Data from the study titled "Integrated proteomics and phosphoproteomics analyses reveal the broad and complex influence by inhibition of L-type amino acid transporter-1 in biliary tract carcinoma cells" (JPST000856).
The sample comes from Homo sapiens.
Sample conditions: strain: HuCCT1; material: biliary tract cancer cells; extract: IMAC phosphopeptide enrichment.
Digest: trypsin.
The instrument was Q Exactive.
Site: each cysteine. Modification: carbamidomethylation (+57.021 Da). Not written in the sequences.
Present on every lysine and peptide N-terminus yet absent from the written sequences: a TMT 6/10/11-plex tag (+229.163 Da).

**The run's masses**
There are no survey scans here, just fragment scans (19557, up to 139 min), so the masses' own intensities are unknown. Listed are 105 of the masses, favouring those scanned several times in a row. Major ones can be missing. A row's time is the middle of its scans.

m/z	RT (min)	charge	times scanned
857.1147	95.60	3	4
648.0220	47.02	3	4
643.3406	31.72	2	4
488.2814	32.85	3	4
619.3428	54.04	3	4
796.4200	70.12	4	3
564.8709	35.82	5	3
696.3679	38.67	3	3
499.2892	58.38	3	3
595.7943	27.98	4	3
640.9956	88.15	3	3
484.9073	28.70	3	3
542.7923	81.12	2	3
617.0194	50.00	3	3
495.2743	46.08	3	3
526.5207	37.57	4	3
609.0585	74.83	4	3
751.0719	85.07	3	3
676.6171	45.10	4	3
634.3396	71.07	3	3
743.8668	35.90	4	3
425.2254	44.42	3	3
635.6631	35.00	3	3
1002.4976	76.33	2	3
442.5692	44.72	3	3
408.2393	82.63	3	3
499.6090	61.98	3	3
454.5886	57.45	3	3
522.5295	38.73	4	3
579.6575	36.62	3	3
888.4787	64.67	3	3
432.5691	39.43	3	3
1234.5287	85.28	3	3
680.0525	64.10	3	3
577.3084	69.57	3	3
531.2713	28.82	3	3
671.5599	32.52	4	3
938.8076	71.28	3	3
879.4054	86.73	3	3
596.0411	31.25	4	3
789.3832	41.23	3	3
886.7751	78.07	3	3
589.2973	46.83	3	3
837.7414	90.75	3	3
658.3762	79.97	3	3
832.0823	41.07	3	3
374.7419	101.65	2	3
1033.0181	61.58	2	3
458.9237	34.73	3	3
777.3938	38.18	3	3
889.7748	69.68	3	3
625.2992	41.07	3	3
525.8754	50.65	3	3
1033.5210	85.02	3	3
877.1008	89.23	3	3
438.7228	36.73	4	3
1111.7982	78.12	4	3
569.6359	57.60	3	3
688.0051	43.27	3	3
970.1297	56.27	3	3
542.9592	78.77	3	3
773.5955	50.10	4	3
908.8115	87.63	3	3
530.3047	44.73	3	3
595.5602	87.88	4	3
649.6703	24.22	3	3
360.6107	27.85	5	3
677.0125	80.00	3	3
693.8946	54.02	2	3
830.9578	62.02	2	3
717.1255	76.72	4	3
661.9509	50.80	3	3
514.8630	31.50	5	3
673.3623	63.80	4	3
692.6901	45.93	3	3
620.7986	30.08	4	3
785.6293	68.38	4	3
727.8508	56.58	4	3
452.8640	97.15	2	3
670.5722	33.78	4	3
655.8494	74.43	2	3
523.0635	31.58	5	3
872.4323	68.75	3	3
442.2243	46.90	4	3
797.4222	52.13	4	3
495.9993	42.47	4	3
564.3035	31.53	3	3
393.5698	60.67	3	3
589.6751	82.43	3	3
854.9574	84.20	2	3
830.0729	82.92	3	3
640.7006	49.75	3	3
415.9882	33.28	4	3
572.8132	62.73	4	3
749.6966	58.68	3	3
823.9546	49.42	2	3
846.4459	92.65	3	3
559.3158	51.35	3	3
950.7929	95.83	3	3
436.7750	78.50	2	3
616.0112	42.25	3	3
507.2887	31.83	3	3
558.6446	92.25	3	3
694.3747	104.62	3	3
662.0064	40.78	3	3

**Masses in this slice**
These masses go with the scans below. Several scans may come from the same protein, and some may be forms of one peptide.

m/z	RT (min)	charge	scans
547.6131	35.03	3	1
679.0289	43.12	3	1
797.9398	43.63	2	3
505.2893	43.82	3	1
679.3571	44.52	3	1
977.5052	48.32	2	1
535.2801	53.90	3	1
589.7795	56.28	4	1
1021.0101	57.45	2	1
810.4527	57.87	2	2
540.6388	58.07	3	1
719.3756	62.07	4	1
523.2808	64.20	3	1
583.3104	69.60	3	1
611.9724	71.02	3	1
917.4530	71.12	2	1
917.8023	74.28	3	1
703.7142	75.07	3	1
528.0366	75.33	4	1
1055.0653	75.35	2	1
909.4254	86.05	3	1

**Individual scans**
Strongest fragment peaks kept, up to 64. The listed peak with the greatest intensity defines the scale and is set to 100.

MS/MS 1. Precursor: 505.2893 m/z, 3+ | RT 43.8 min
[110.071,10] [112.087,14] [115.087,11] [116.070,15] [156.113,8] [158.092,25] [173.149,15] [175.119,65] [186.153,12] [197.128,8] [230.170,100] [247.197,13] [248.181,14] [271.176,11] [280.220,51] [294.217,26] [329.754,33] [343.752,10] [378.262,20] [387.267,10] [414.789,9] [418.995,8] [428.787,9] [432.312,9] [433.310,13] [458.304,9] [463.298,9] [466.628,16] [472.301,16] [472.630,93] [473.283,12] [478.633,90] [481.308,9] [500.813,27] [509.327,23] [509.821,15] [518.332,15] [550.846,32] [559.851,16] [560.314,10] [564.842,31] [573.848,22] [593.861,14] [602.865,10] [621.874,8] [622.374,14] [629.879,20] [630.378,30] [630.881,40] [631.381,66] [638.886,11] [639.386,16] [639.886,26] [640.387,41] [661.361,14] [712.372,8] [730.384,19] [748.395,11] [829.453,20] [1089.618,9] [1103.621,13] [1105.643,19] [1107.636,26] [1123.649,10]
Putative peptide: KVS[Phospho]TSGQIR
Certainty: fairly confident, 95%
Protein: Diacylglycerol kinase eta (DGKH, Q86XP1) (or a close relative)
Fragment assignments: 112.087 is R-NH3 immonium, 158.092 is y1-NH3, 175.119 is y1, 230.170 is cleaved tag, 271.176 is y2-NH3, 294.217 is b1(2+), 343.752 is b2(2+), 378.262 is b3-H3PO4(2+), 428.787 is b4-H3PO4(2+), 472.301 is b5-H3PO4(2+), 472.630 is p-H3PO4(3+), 473.283 is y4, 500.813 is b6-H3PO4(2+), 560.314 is y5, 564.842 is b7-H3PO4(2+), 661.361 is y6, 730.384 is y7-H3PO4, 829.453 is y8-H3PO4

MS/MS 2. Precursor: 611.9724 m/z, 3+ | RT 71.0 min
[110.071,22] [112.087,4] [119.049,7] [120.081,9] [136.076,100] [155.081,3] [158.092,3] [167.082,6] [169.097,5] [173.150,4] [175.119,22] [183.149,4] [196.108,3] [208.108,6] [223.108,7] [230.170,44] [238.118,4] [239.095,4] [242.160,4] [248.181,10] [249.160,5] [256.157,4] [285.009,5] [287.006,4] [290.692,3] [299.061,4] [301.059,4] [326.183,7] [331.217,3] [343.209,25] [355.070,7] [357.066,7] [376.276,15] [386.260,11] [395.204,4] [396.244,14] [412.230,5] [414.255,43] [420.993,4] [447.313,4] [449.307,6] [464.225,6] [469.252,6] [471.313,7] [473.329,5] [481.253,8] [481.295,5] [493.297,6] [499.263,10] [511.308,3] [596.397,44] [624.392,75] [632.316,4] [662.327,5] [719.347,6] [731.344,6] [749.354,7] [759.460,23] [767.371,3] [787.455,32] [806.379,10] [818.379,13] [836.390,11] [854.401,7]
Putative peptide: PSPIYISSYSS[Phospho]PAR
Certainty: fairly confident, 90%
Could also be: PSPIYISSYS[Phospho]SPAR (doubtful, 5%)
Protein: Plakophilin-4 (PKP4, Q99569)
Fragment assignments for the first candidate: 112.087 is R-NH3 immonium, 136.076 is Y immonium, 158.092 is y1-NH3, 169.097 is internal PA, 175.119 is y1, 230.170 is cleaved tag, 326.183 is y3-NH3, 343.209 is y3, 386.260 is a2, 396.244 is b2-H2O, 412.230 is y4-H3PO4, 414.255 is b2, 493.297 is b3-H2O, 499.263 is y5-H3PO4, 511.308 is b3, 596.397 is a4, 624.392 is b4, 662.327 is y6-H3PO4, 749.354 is y7-H3PO4, 759.460 is a5, 787.455 is b5, 836.390 is y8-H3PO4

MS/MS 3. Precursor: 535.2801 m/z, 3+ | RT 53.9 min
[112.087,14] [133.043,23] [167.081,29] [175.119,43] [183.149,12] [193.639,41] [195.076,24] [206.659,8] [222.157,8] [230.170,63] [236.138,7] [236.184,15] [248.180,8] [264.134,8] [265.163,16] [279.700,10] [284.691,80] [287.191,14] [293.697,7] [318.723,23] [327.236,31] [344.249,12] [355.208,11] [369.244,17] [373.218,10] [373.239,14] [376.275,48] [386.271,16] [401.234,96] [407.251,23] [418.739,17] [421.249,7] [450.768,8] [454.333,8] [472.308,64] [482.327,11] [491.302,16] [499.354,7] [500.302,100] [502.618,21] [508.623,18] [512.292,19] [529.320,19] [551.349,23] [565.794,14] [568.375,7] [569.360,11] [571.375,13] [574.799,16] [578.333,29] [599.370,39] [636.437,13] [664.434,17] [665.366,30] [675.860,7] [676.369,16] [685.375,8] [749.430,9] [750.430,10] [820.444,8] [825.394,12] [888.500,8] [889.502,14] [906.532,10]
Putative peptide: RIS[Phospho]ICSSDK
Certainty: confident, 99%
Protein: Histone deacetylase 1 (HDAC1, Q13547)
Fragment assignments: 112.087 is R-NH3 immonium, 133.043 is C(cam) immonium, 193.639 is b1(2+), 230.170 is cleaved tag, 284.691 is b3-H3PO4(2+), 376.275 is y1, 386.271 is b1, 421.249 is b5-H3PO4(2+), 482.327 is b2-NH3, 491.302 is y2, 499.354 is b2, 502.618 is p-H3PO4(3+), 565.794 is b8-H3PO4(2+), 568.375 is b3-H3PO4, 578.333 is y3, 665.366 is y4, 825.394 is y5

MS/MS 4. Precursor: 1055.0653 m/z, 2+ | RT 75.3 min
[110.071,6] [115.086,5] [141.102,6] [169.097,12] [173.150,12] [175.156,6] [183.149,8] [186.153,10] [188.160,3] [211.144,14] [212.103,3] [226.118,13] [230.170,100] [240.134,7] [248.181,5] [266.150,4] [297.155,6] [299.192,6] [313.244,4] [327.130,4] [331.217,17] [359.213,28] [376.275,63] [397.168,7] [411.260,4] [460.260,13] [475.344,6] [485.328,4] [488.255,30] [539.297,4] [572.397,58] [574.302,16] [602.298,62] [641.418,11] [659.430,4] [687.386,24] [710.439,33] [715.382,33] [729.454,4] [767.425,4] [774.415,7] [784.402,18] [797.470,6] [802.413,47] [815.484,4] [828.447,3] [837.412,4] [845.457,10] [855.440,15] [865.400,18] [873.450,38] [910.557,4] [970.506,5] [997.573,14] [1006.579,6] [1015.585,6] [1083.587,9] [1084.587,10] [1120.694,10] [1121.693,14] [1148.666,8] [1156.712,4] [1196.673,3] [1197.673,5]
Putative peptide: EENISAPLIS[Phospho]SSPVK
Certainty: tentative, 45%
Could also be: EENISAPLISS[Phospho]SPVK (doubtful, 30%); EENISAPLISSS[Phospho]PVK (doubtful, 20%)
Protein: FERM domain-containing protein 3 (FRMD3, A2A2Y4)
Fragment assignments for the first candidate: 141.102 is internal AP-CO, 169.097 is internal AP, 183.149 is internal PL-CO, 211.144 is internal PL, 230.170 is cleaved tag, 331.217 is a1, 359.213 is b1, 376.275 is y1, 460.260 is a2, 475.344 is y2, 488.255 is b2, 572.397 is y3, 574.302 is a3, 602.298 is b3, 641.418 is y4-H2O, 659.430 is y4, 687.386 is a4, 715.382 is b4, 774.415 is a5, 784.402 is b5-H2O, 802.413 is b5, 815.484 is y6-H3PO4, 845.457 is a6, 855.440 is b6-H2O, 873.450 is b6, 970.506 is b7, 1083.587 is b8, 1084.587 is b8 M+1, 1196.673 is b9

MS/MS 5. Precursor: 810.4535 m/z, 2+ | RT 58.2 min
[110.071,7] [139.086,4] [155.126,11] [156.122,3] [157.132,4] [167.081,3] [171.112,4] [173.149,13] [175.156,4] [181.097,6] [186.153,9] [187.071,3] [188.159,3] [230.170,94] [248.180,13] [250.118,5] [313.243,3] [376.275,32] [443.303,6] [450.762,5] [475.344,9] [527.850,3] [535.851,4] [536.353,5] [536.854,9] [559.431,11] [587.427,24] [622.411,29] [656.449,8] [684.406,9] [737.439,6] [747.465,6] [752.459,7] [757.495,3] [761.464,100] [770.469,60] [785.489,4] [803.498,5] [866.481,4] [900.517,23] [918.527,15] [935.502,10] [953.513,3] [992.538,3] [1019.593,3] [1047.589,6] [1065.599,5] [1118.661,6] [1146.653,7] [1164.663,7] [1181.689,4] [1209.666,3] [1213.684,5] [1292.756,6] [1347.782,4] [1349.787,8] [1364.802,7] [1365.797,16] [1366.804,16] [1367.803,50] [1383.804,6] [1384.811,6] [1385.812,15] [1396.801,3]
Putative peptide: KS[Phospho]EDFVK
Certainty: confident, 99%
Protein: Ubiquitin carboxyl-terminal hydrolase 42 (USP42, Q9H9J4)
Fragment assignments: 230.170 is cleaved tag, 376.275 is y1, 450.762 is b4-H3PO4(2+), 475.344 is y2, 559.431 is a1, 587.427 is b1, 622.411 is y3, 656.449 is b2-H3PO4, 737.439 is y4, 761.464 is p-H3PO4(2+), 785.489 is b3-H3PO4, 866.481 is y5, 900.517 is b4-H3PO4, 935.502 is y6-H3PO4, 1047.589 is b5-H3PO4, 1146.653 is b6-H3PO4

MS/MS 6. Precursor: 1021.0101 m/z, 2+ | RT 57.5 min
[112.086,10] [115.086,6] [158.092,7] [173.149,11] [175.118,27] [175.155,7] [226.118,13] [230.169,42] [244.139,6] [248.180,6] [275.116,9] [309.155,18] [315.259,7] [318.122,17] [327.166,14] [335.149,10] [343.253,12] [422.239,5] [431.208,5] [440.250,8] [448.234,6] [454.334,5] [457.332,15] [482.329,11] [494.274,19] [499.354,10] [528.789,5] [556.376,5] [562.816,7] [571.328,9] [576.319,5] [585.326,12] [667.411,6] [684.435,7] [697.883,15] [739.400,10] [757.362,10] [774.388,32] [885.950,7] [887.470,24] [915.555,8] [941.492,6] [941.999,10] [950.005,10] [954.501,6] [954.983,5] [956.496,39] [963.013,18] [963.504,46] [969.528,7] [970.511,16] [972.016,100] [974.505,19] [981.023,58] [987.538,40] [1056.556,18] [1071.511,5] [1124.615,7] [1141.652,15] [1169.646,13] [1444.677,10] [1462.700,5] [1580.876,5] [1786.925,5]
Putative peptide: LRGQSTDS[Phospho]LPQTICR
Certainty: confident, 99%
Protein: FERM domain-containing protein 6 (FRMD6, Q96NE9)
Fragment assignments: 112.086 is R-NH3 immonium, 158.092 is y1-NH3, 175.118 is y1, 226.118 is internal PQ, 230.169 is cleaved tag, 309.155 is internal PQT-H2O, 315.259 is a1, 318.122 is y2-NH3, 327.166 is internal PQT, 335.149 is y2, 343.253 is b1, 431.208 is y3-NH3, 440.250 is internal LPQT, 448.234 is y3, 482.329 is b2-NH3, 494.274 is b7(2+), 499.354 is b2, 528.789 is b8-H3PO4(2+), 556.376 is b3, 585.326 is b9-H3PO4(2+), 667.411 is b4-NH3, 684.435 is b4, 697.883 is b11-H3PO4(2+), 757.362 is y6-NH3, 774.388 is y6, 887.470 is y7, 956.496 is y8-H3PO4, 969.528 is b7-H2O, 970.511 is b7-NH3, 972.016 is p-H3PO4(2+), 987.538 is b7, 1056.556 is b8-H3PO4, 1169.646 is b9-H3PO4, 1444.677 is y13-H3PO4

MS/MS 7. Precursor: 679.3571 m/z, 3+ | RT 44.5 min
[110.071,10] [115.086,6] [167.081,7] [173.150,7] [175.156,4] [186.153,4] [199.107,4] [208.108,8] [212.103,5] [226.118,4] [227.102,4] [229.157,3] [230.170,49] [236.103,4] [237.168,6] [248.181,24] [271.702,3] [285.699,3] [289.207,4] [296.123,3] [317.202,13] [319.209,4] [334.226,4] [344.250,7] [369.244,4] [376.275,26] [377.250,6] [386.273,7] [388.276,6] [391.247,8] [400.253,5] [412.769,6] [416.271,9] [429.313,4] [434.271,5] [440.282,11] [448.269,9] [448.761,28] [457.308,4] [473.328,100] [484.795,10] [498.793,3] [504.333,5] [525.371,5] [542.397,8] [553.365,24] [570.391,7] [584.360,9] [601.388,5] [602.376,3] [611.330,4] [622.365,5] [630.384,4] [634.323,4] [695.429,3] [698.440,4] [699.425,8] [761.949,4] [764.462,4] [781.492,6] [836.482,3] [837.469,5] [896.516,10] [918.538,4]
Putative peptide: RALPNN[Deamidated]TS[Phospho]SSPQPK
Certainty: doubtful, 30%
Could also be: RALPNNTSSS[Phospho]PQPK at M+1 (doubtful, 30%); RALPNNTSS[Phospho]SPQPK at M+1 (doubtful, 15%); RALPNNTS[Phospho]SSPQPK at M+1 (doubtful, 10%); anything else (doubtful, 15%)
Protein: Cellular tumor antigen p53 (TP53, P04637)
Fragment assignments for the first candidate: 212.103 is internal PN, 226.118 is internal PQ, 229.157 is b2(2+), 230.170 is cleaved tag, 237.168 is y2(2+), 285.699 is b3(2+), 334.226 is b4(2+), 376.275 is y1, 386.273 is b1, 391.247 is b5(2+), 429.313 is a2, 440.282 is b2-NH3, 448.761 is b6(2+), 457.308 is b2, 473.328 is y2, 542.397 is a3, 553.365 is b3-NH3, 570.391 is b3, 584.360 is y3-NH3, 601.388 is y3, 698.440 is y4, 764.462 is b5-NH3, 781.492 is b5, 896.516 is b6

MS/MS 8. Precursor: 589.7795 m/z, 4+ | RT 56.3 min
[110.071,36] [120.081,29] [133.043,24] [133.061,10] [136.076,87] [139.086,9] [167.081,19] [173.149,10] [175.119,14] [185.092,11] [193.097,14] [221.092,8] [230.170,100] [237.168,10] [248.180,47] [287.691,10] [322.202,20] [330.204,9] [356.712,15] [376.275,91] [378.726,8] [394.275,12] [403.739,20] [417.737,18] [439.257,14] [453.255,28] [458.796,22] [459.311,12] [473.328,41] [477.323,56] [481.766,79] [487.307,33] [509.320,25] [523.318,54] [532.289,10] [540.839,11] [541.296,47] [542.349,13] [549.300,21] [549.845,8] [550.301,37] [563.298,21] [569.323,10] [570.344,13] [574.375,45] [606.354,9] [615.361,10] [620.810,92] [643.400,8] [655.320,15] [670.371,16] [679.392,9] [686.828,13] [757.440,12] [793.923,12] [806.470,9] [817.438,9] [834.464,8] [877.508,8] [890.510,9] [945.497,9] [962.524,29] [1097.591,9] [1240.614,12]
Putative peptide: RAETFAGYDCTNS[Phospho]PTK
Certainty: confident, 99%
Protein: Rho guanine nucleotide exchange factor 18 (ARHGEF18, Q6ZSZ5)
Fragment assignments: 120.081 is F immonium, 133.043 is C(cam) immonium, 136.076 is Y immonium, 193.097 is internal GY-CO, 221.092 is internal GY, 230.170 is cleaved tag, 287.691 is y3(2+), 322.202 is y4-H3PO4(2+), 376.275 is y1, 417.737 is b5(2+), 453.255 is b6(2+), 459.311 is y2-H2O, 477.323 is y2, 481.766 is b7(2+), 563.298 is b8(2+), 569.323 is b3-NH3, 574.375 is y3, 620.810 is b9(2+), 643.400 is y4-H3PO4, 670.371 is b4-NH3, 757.440 is y5-H3PO4, 806.470 is a5, 817.438 is b5-NH3, 834.464 is b5, 945.497 is b7-NH3, 962.524 is b7, 1240.614 is b9

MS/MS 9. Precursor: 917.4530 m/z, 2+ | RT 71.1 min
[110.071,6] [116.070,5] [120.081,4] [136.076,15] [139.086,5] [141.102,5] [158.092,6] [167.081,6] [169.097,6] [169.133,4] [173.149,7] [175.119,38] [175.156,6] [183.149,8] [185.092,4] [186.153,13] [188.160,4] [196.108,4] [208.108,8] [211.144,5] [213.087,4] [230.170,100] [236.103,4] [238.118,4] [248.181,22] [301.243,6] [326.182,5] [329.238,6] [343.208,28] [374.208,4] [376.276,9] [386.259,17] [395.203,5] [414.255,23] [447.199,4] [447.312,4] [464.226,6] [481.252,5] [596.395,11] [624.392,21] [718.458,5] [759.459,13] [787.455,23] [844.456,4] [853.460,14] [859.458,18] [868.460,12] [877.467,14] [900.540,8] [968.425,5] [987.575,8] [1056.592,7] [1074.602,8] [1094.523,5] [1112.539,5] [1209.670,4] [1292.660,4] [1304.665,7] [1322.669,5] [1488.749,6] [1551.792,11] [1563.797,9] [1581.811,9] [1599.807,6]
Same neutral mass as scan 2, in a different charge state and at about the same time. Recurring here: that scan's b2, b4, b5, y1 and y3.
Putative peptide: PSPIYISSYSS[Phospho]PAR
Certainty: leaning, 75%
Could also be: PSPIYISSYS[Phospho]SPAR (doubtful, 20%)
Protein: Plakophilin-4 (PKP4, Q99569)
Fragment assignments for the first candidate: 136.076 is Y immonium, 158.092 is y1-NH3, 175.119 is y1, 230.170 is cleaved tag, 326.182 is y3-NH3, 343.208 is y3, 374.208 is internal PIY, 386.259 is a2, 414.255 is b2, 596.395 is a4, 624.392 is b4, 759.459 is a5, 787.455 is b5, 868.460 is p-H3PO4(2+), 900.540 is b6, 987.575 is b7, 1056.592 is b8-H2O, 1074.602 is b8, 1112.539 is y10-H3PO4, 1322.669 is y12-H3PO4

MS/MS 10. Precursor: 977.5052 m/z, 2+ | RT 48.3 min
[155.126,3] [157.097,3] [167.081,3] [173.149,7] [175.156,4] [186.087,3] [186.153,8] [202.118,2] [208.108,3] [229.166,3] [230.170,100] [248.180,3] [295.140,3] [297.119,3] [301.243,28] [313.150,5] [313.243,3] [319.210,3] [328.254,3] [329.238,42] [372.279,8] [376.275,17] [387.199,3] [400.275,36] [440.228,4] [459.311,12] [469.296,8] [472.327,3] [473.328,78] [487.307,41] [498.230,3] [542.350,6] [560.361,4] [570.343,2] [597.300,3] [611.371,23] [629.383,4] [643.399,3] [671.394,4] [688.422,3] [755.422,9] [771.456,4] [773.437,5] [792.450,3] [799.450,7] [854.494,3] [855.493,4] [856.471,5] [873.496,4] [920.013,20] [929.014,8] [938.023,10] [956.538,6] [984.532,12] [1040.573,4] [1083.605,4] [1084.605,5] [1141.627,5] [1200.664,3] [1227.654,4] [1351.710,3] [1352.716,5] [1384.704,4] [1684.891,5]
Putative peptide: VASPSQGQVGSS[Phospho]SPK
Certainty: tentative, 55%
Could also be: VASPSQGQVGSSS[Phospho]PK (tentative, 40%)
Protein: Plakophilin-4 (PKP4, Q99569)
Fragment assignments for the first candidate: 157.097 is internal VG, 186.087 is internal QG, 230.170 is cleaved tag, 295.140 is internal PSQ-H2O, 301.243 is a1, 313.150 is internal PSQ, 329.238 is b1, 372.279 is a2, 376.275 is y1, 400.275 is b2, 459.311 is a3, 469.296 is b3-H2O, 473.328 is y2, 487.307 is b3, 498.230 is internal PSQGQ, 542.350 is y3-H2O, 560.361 is y3, 597.300 is internal PSQGQV, 629.383 is y4-H3PO4, 643.399 is a5, 671.394 is b5, 771.456 is a6, 773.437 is y6-H3PO4, 799.450 is b6, 856.471 is b7, 956.538 is a8, 984.532 is b8, 1083.605 is b9, 1084.605 is b9 M+1, 1227.654 is b11

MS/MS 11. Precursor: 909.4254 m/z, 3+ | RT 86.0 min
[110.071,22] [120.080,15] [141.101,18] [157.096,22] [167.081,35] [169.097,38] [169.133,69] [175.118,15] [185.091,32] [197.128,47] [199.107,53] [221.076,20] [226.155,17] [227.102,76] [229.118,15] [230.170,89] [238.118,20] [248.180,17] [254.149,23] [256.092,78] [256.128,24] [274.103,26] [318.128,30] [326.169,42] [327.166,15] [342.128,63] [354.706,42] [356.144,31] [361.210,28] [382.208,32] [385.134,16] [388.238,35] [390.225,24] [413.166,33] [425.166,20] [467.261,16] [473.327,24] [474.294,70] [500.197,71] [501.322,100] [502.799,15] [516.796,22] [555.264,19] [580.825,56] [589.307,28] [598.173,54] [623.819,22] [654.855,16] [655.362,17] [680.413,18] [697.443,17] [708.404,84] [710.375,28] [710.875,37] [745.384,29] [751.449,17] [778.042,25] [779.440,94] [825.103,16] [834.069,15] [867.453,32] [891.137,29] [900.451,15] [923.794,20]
Putative peptide: MLPHAPGVQMQAIPEDAIPEES[Phospho]G
Certainty: fairly confident, 90%
Protein: Histone deacetylase 1 (HDAC1, Q13547)
Fragment assignments: 110.071 is H immonium, 230.170 is cleaved tag, 254.149 is internal PGV, 274.103 is y3-H3PO4, 342.128 is internal PED, 354.706 is b4(2+), 356.144 is internal PEE, 361.210 is b1, 382.208 is internal PGVQ, 390.225 is b5(2+), 413.166 is internal PEDA, 467.261 is b7(2+), 474.294 is b2, 500.197 is y5-H3PO4, 516.796 is b8(2+), 580.825 is b9(2+), 598.173 is y5, 680.413 is a4, 708.404 is b4, 710.375 is b11(2+), 710.875 is b11(2+) M+1, 751.449 is a5, 779.440 is b5

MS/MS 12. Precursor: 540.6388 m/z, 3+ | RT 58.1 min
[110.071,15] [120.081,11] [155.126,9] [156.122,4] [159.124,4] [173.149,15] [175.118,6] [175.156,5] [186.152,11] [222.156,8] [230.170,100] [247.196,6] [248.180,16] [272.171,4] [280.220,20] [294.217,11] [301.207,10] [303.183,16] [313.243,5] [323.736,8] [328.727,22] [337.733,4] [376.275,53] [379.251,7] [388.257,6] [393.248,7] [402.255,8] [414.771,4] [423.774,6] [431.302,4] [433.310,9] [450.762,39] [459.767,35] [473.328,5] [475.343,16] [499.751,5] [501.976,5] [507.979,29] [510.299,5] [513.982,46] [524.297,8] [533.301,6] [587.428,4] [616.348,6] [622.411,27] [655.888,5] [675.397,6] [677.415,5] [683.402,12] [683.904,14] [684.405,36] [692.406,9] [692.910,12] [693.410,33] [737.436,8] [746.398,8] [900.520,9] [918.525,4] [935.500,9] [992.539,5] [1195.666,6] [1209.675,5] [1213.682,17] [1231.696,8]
Same neutral mass as scan 5, at another charge and at about the same time. The peaks in common include scan 5's b1, y1, y2, y3 and y4.
Putative peptide: KS[Phospho]EDFVK
Certainty: confident, 99%
Protein: Ubiquitin carboxyl-terminal hydrolase 42 (USP42, Q9H9J4)
Fragment assignments: 120.081 is F immonium, 230.170 is cleaved tag, 294.217 is b1(2+), 328.727 is b2-H3PO4(2+), 376.275 is y1, 393.248 is b3-H3PO4(2+), 450.762 is b4-H3PO4(2+), 475.343 is y2, 499.751 is b4(2+), 507.979 is p-H3PO4(3+), 524.297 is b5-H3PO4(2+), 587.428 is b1, 622.411 is y3, 737.436 is y4, 900.520 is b4-H3PO4, 935.500 is y6-H3PO4

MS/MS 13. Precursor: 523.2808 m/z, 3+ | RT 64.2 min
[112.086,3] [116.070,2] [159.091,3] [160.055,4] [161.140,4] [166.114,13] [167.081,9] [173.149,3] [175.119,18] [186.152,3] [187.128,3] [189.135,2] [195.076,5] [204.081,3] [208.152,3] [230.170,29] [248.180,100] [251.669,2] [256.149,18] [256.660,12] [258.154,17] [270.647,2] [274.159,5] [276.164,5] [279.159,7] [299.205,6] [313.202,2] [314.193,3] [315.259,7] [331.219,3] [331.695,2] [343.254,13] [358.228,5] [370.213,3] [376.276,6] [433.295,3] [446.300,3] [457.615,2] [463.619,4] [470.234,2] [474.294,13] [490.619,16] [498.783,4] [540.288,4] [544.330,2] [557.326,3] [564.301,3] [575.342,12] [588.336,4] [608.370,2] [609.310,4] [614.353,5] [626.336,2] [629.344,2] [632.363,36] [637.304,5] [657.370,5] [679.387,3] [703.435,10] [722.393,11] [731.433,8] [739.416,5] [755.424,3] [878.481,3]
Putative peptide: LMTGVIS[Phospho]PERR
Certainty: confident, 99%
Protein: Maternal embryonic leucine zipper kinase (MELK, Q14680)
Fragment assignments: 112.086 is R-NH3 immonium, 166.114 is y2(2+), 175.119 is y1, 230.170 is cleaved tag, 270.647 is y4-NH3(2+), 279.159 is y4(2+), 314.193 is y2-NH3, 315.259 is a1, 331.219 is y2, 343.254 is b1, 370.213 is y6-H3PO4(2+), 446.300 is a2, 474.294 is b2, 490.619 is p-H3PO4(3+), 498.783 is y9-H3PO4(2+), 540.288 is y4-NH3, 564.301 is y10-H3PO4(2+), 575.342 is b3, 614.353 is b4-H2O, 626.336 is y5-H3PO4, 632.363 is b4, 703.435 is a5, 731.433 is b5, 739.416 is y6-H3PO4

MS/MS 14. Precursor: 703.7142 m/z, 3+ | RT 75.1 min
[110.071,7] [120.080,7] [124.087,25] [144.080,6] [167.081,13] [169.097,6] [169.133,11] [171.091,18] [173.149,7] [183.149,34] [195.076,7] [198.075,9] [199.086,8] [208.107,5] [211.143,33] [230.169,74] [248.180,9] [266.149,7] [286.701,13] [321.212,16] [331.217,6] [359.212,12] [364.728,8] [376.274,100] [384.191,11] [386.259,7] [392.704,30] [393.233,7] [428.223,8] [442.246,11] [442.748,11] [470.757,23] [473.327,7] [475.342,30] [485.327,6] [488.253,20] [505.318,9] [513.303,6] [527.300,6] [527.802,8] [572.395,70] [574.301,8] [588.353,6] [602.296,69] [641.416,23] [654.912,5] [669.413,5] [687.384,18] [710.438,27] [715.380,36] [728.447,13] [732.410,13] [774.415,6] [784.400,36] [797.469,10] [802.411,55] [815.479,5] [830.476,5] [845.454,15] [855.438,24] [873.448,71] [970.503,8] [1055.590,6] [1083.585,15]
Putative peptide: EENISAPLISSS[Phospho]PVK
Certainty: confident, 98%
Protein: FERM domain-containing protein 3 (FRMD3, A2A2Y4)
Fragment assignments: 169.097 is internal AP, 183.149 is internal PL-CO, 211.143 is internal PL, 230.169 is cleaved tag, 286.701 is y3(2+), 321.212 is y4-H3PO4(2+), 331.217 is a1, 359.212 is b1, 364.728 is y5-H3PO4(2+), 376.274 is y1, 475.342 is y2, 488.253 is b2, 572.395 is y3, 574.301 is a3, 602.296 is b3, 641.416 is y4-H3PO4, 687.384 is a4, 715.380 is b4, 728.447 is y5-H3PO4, 774.415 is a5, 784.400 is b5-H2O, 802.411 is b5, 815.479 is y6-H3PO4, 845.454 is a6, 855.438 is b6-H2O, 873.448 is b6, 970.503 is b7, 1055.590 is a8, 1083.585 is b8

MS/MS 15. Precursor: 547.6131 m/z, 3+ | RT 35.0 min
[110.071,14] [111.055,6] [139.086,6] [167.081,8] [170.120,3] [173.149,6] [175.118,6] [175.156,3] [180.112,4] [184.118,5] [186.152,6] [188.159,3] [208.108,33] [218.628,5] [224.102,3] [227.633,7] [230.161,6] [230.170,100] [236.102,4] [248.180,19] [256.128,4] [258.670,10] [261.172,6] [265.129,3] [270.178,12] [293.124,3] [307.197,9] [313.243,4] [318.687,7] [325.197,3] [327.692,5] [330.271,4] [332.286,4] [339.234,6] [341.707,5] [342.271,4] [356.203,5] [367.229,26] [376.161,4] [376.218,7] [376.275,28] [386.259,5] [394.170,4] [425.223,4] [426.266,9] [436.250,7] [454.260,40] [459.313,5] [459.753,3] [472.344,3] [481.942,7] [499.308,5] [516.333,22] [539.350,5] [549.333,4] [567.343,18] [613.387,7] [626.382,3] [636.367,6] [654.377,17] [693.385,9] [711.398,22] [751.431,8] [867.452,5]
Putative peptide: none found

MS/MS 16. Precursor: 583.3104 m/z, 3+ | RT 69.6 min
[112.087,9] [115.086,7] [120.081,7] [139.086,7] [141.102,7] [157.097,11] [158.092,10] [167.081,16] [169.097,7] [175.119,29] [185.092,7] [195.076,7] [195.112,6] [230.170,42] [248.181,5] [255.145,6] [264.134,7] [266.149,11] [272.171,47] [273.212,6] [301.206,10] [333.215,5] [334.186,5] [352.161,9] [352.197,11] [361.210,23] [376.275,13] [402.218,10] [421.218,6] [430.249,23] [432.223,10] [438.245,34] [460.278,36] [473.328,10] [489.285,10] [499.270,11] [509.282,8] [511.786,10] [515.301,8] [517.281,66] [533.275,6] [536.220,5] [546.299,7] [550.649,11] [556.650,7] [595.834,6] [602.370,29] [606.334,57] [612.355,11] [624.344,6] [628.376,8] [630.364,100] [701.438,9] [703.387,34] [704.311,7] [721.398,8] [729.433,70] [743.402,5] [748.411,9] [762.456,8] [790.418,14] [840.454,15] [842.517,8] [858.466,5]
Putative peptide: MVPPRPDS[Phospho]LTGLR
Certainty: fairly confident, 85%
Could also be: MVPPRPDSLT[Phospho]GLR (doubtful, 15%)
Protein: Plakophilin-4 (PKP4, Q99569)
Fragment assignments for the first candidate: 112.087 is R-NH3 immonium, 158.092 is y1-NH3, 175.119 is y1, 230.170 is cleaved tag, 333.215 is a1, 361.210 is b1, 460.278 is b2, 511.786 is b7(2+), 546.299 is b8-H3PO4(2+), 550.649 is p-H3PO4(3+), 595.834 is y11-H3PO4(2+), 628.376 is y6-H3PO4, 743.402 is y7-H3PO4, 840.454 is y8-H3PO4

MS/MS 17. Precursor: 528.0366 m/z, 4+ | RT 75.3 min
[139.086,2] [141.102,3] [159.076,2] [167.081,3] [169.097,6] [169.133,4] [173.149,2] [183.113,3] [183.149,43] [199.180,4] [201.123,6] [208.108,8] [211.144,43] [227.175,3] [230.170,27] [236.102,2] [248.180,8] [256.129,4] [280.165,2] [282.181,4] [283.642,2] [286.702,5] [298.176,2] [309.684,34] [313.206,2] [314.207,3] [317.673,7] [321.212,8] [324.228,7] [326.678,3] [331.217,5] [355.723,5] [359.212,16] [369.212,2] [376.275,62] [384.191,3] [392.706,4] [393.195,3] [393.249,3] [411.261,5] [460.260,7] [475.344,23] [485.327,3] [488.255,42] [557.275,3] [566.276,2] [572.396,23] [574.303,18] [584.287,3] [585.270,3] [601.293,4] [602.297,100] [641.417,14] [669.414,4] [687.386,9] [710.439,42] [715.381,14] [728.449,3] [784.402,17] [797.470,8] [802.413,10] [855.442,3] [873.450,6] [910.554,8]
Same neutral mass as scan 14, in a different charge state and at about the same time. The peaks in common include scan 14's b3, b4, b5, b6, y1, y2, y3 and y3(2+).
Putative peptide: EENISAPLISSS[Phospho]PVK
Certainty: confident, 98%
Protein: FERM domain-containing protein 3 (FRMD3, A2A2Y4)
Fragment assignments: 141.102 is internal AP-CO, 159.076 is internal SA, 169.097 is internal AP, 183.113 is internal IS-H2O, 183.149 is internal PL-CO, 199.180 is internal LI-CO, 201.123 is internal IS, 211.144 is internal PL, 227.175 is internal LI, 230.170 is cleaved tag, 256.129 is internal SAP, 282.181 is internal APL, 286.702 is y3(2+), 314.207 is internal LIS, 321.212 is y4-H3PO4(2+), 324.228 is internal PLI, 331.217 is a1, 359.212 is b1, 369.212 is internal ISAP, 376.275 is y1, 411.261 is internal PLIS, 460.260 is a2, 475.344 is y2, 488.255 is b2, 572.396 is y3, 574.303 is a3, 584.287 is b3-H2O, 585.270 is b3-NH3, 602.297 is b3, 641.417 is y4-H3PO4, 687.386 is a4, 715.381 is b4, 728.449 is y5-H3PO4, 784.402 is b5-H2O, 802.413 is b5, 855.442 is b6-H2O, 873.450 is b6

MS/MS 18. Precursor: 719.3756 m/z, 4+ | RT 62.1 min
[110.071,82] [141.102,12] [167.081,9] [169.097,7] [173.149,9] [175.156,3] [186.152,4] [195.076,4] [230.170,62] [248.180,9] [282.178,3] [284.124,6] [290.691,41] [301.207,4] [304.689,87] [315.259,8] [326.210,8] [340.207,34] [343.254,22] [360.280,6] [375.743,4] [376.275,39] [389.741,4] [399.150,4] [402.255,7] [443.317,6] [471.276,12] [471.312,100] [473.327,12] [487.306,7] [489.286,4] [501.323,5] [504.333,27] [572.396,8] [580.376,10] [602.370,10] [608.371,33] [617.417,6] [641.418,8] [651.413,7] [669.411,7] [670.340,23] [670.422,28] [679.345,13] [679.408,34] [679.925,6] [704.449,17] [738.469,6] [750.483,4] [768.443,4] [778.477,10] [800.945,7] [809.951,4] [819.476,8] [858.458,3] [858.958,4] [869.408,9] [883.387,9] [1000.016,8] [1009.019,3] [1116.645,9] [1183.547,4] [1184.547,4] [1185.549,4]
Putative peptide: LQHAVPADDGTTRS[Phospho]PSIDSIQK
Certainty: leaning, 70%
Could also be: LQHAVPADDGT[Phospho]TRSPSIDSIQK (doubtful, 10%); LQHAVPADDGTT[Phospho]RSPSIDSIQK (doubtful, 10%)
Protein: Plakophilin-4 (PKP4, Q99569)
Fragment assignments for the first candidate: 110.071 is H immonium, 141.102 is internal PA-CO, 169.097 is internal PA, 230.170 is cleaved tag, 284.124 is internal PAD, 304.689 is b3(2+), 315.259 is a1, 340.207 is b4(2+), 343.254 is b1, 376.275 is y1, 389.741 is b5(2+), 399.150 is internal PADD, 443.317 is a2, 471.312 is b2, 487.306 is y2-NH3, 504.333 is y2, 580.376 is a3, 608.371 is b3, 617.417 is y3, 651.413 is a4, 679.408 is b4, 704.449 is y4, 750.483 is a5, 778.477 is b5, 800.945 is y13-H3PO4(2+), 819.476 is y5, 858.458 is y14-H3PO4(2+), 858.958 is y14-H3PO4(2+) M+1, 1000.016 is y17-H3PO4(2+), 1116.645 is y8

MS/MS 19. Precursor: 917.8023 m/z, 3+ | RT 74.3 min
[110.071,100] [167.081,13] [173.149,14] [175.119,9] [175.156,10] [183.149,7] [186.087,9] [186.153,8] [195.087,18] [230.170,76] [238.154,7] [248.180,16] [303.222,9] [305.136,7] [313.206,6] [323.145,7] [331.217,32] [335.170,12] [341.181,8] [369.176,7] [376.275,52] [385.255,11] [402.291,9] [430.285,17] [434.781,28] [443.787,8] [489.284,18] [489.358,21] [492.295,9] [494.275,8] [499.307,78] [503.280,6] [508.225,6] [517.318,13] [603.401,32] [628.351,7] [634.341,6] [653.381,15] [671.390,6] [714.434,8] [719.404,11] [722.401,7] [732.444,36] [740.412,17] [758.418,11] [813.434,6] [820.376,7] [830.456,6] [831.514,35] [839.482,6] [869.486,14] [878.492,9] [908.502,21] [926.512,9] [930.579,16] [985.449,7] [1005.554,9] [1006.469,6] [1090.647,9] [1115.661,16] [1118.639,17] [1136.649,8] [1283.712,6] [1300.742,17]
Putative peptide: TVSPGS[Phospho]VS[Phospho]PIHGQGQVVENLK
Certainty: leaning, 80%
Could also be: TVS[Phospho]PGSVS[Phospho]PIHGQGQVVENLK (doubtful, 20%)
Protein: Intersectin-2 (ITSN2, Q9NZM3)
Fragment assignments for the first candidate: 110.071 is H immonium, 186.087 is internal GQ, 195.087 is internal HG, 230.170 is cleaved tag, 303.222 is a1, 323.145 is internal HGQ, 331.217 is b1, 341.181 is internal VSPG, 376.275 is y1, 402.291 is a2, 430.285 is b2, 489.358 is y2, 499.307 is b3-H2O, 517.318 is b3, 603.401 is y3, 653.381 is b5-H2O, 671.390 is b5, 714.434 is y4-H2O, 719.404 is y11(2+), 732.444 is y4, 740.412 is b6-H3PO4, 820.376 is b6-H2O, 831.514 is y5, 839.482 is b7-H3PO4, 930.579 is y6, 1115.661 is y8, 1283.712 is y10-NH3, 1300.742 is y10

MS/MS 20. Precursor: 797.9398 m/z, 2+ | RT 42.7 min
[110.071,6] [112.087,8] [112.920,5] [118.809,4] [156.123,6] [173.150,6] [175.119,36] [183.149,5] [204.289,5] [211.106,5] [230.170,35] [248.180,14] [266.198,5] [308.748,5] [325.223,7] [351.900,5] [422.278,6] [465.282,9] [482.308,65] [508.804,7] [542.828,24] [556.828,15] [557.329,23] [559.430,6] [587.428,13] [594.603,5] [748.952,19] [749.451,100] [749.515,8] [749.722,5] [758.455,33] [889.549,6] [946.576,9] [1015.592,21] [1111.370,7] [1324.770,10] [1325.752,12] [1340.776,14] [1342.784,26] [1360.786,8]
Putative peptide: KTGGSGS[Phospho]PPLR
Certainty: fairly confident, 95%
Protein: AP-4 complex accessory subunit RUSC2 (RUSC2, Q8N2Y8)
Fragment assignments: 112.087 is R-NH3 immonium, 175.119 is y1, 230.170 is cleaved tag, 465.282 is y4-NH3, 482.308 is y4, 556.828 is b8-H3PO4(2+), 559.430 is a1, 587.428 is b1, 748.952 is p-H3PO4(2+), 889.549 is b5, 946.576 is b6, 1015.592 is b7-H3PO4

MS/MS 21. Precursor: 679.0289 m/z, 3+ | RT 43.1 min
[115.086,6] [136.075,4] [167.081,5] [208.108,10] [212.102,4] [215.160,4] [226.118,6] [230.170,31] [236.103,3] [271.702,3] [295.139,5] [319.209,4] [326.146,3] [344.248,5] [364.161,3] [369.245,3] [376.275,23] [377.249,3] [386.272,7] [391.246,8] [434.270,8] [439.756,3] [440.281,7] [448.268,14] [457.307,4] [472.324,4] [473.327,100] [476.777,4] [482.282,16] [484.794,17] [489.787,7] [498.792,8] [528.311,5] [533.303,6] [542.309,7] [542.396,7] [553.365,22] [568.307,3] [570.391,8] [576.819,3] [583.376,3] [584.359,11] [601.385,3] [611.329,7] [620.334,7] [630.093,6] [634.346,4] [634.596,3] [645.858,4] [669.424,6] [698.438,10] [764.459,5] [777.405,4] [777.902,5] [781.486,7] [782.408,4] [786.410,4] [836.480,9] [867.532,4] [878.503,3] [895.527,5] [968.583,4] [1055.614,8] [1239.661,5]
Putative peptide: RALPNNTS[Phospho]SSPQPK
Certainty: tentative, 40%
Could also be: RALPNNT[Phospho]SSSPQPK (doubtful, 25%); RALPNNTSS[Phospho]SPQPK (doubtful, 20%); RALPNNTSSS[Phospho]PQPK (doubtful, 10%)
Protein: Cellular tumor antigen p53 (TP53, P04637)
Fragment assignments for the first candidate: 212.102 is internal PN, 226.118 is internal PQ, 230.170 is cleaved tag, 326.146 is internal PNN, 376.275 is y1, 386.272 is b1, 391.246 is b5(2+), 439.756 is b6-NH3(2+), 440.281 is b2-NH3, 448.268 is b6(2+), 457.307 is b2, 473.327 is y2, 489.787 is b7-H2O(2+), 498.792 is b7(2+), 533.303 is b8-H3PO4(2+), 542.396 is a3, 553.365 is b3-NH3, 570.391 is b3, 576.819 is b9-H3PO4(2+), 583.376 is y3-H2O, 584.359 is y3-NH3, 601.385 is y3, 620.334 is b10-H3PO4(2+), 698.438 is y4, 764.459 is b5-NH3, 781.486 is b5, 867.532 is a6, 878.503 is b6-NH3, 895.527 is b6, 1239.661 is b10-H3PO4

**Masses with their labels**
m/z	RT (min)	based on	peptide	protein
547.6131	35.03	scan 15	unlabelled	-
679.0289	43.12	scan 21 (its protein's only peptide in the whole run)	RALPNNTS[Phospho]SSPQPK (site uncertain)	TP53 (rests on one peptide)
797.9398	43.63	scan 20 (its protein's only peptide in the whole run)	KTGGSGS[Phospho]PPLR	RUSC2 (rests on one peptide)
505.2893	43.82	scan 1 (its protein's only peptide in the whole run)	KVS[Phospho]TSGQIR	DGKH (or a close relative) (rests on one peptide)
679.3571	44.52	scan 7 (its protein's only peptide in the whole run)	RALPNN[Deamidated]TS[Phospho]SSPQPK (modification uncertain)	TP53 (rests on one peptide)
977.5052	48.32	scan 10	VASPSQGQVGSS[Phospho]SPK (site uncertain)	PKP4
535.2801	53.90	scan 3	RIS[Phospho]ICSSDK	HDAC1
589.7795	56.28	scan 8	RAETFAGYDCTNS[Phospho]PTK	ARHGEF18
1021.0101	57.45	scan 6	LRGQSTDS[Phospho]LPQTICR	FRMD6
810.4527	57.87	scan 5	KS[Phospho]EDFVK	USP42
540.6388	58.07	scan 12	KS[Phospho]EDFVK	USP42
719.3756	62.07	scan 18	LQHAVPADDGTTRS[Phospho]PSIDSIQK (site uncertain)	PKP4
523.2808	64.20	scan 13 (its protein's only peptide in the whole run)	LMTGVIS[Phospho]PERR	MELK (rests on one peptide)
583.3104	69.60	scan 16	MVPPRPDS[Phospho]LTGLR (site uncertain)	PKP4
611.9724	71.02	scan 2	PSPIYISSYSS[Phospho]PAR (site uncertain)	PKP4
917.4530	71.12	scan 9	PSPIYISSYSS[Phospho]PAR (site uncertain)	PKP4
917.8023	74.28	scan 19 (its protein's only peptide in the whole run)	TVSPGS[Phospho]VS[Phospho]PIHGQGQVVENLK (site uncertain)	ITSN2 (rests on one peptide)
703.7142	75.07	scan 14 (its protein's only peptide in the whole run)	EENISAPLISSS[Phospho]PVK	FRMD3 (rests on one peptide)
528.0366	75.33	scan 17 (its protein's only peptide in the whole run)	EENISAPLISSS[Phospho]PVK	FRMD3 (rests on one peptide)
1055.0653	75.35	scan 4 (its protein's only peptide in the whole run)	EENISAPLIS[Phospho]SSPVK (site uncertain)	FRMD3 (rests on one peptide)
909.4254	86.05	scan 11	MLPHAPGVQMQAIPEDAIPEES[Phospho]G	HDAC1

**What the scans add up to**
- Scans 2, 9, 10, 16 and 18: 4 peptides of Plakophilin-4 (PKP4, Q99569). These scans cover residues 325-339, 375-387, 497-518 and 1090-1103 of its 1192 residues.
- Scans 3 and 11: 2 peptides of Histone deacetylase 1 (HDAC1, Q13547). These scans cover residues 372-394 and 404-412 of its 482 residues.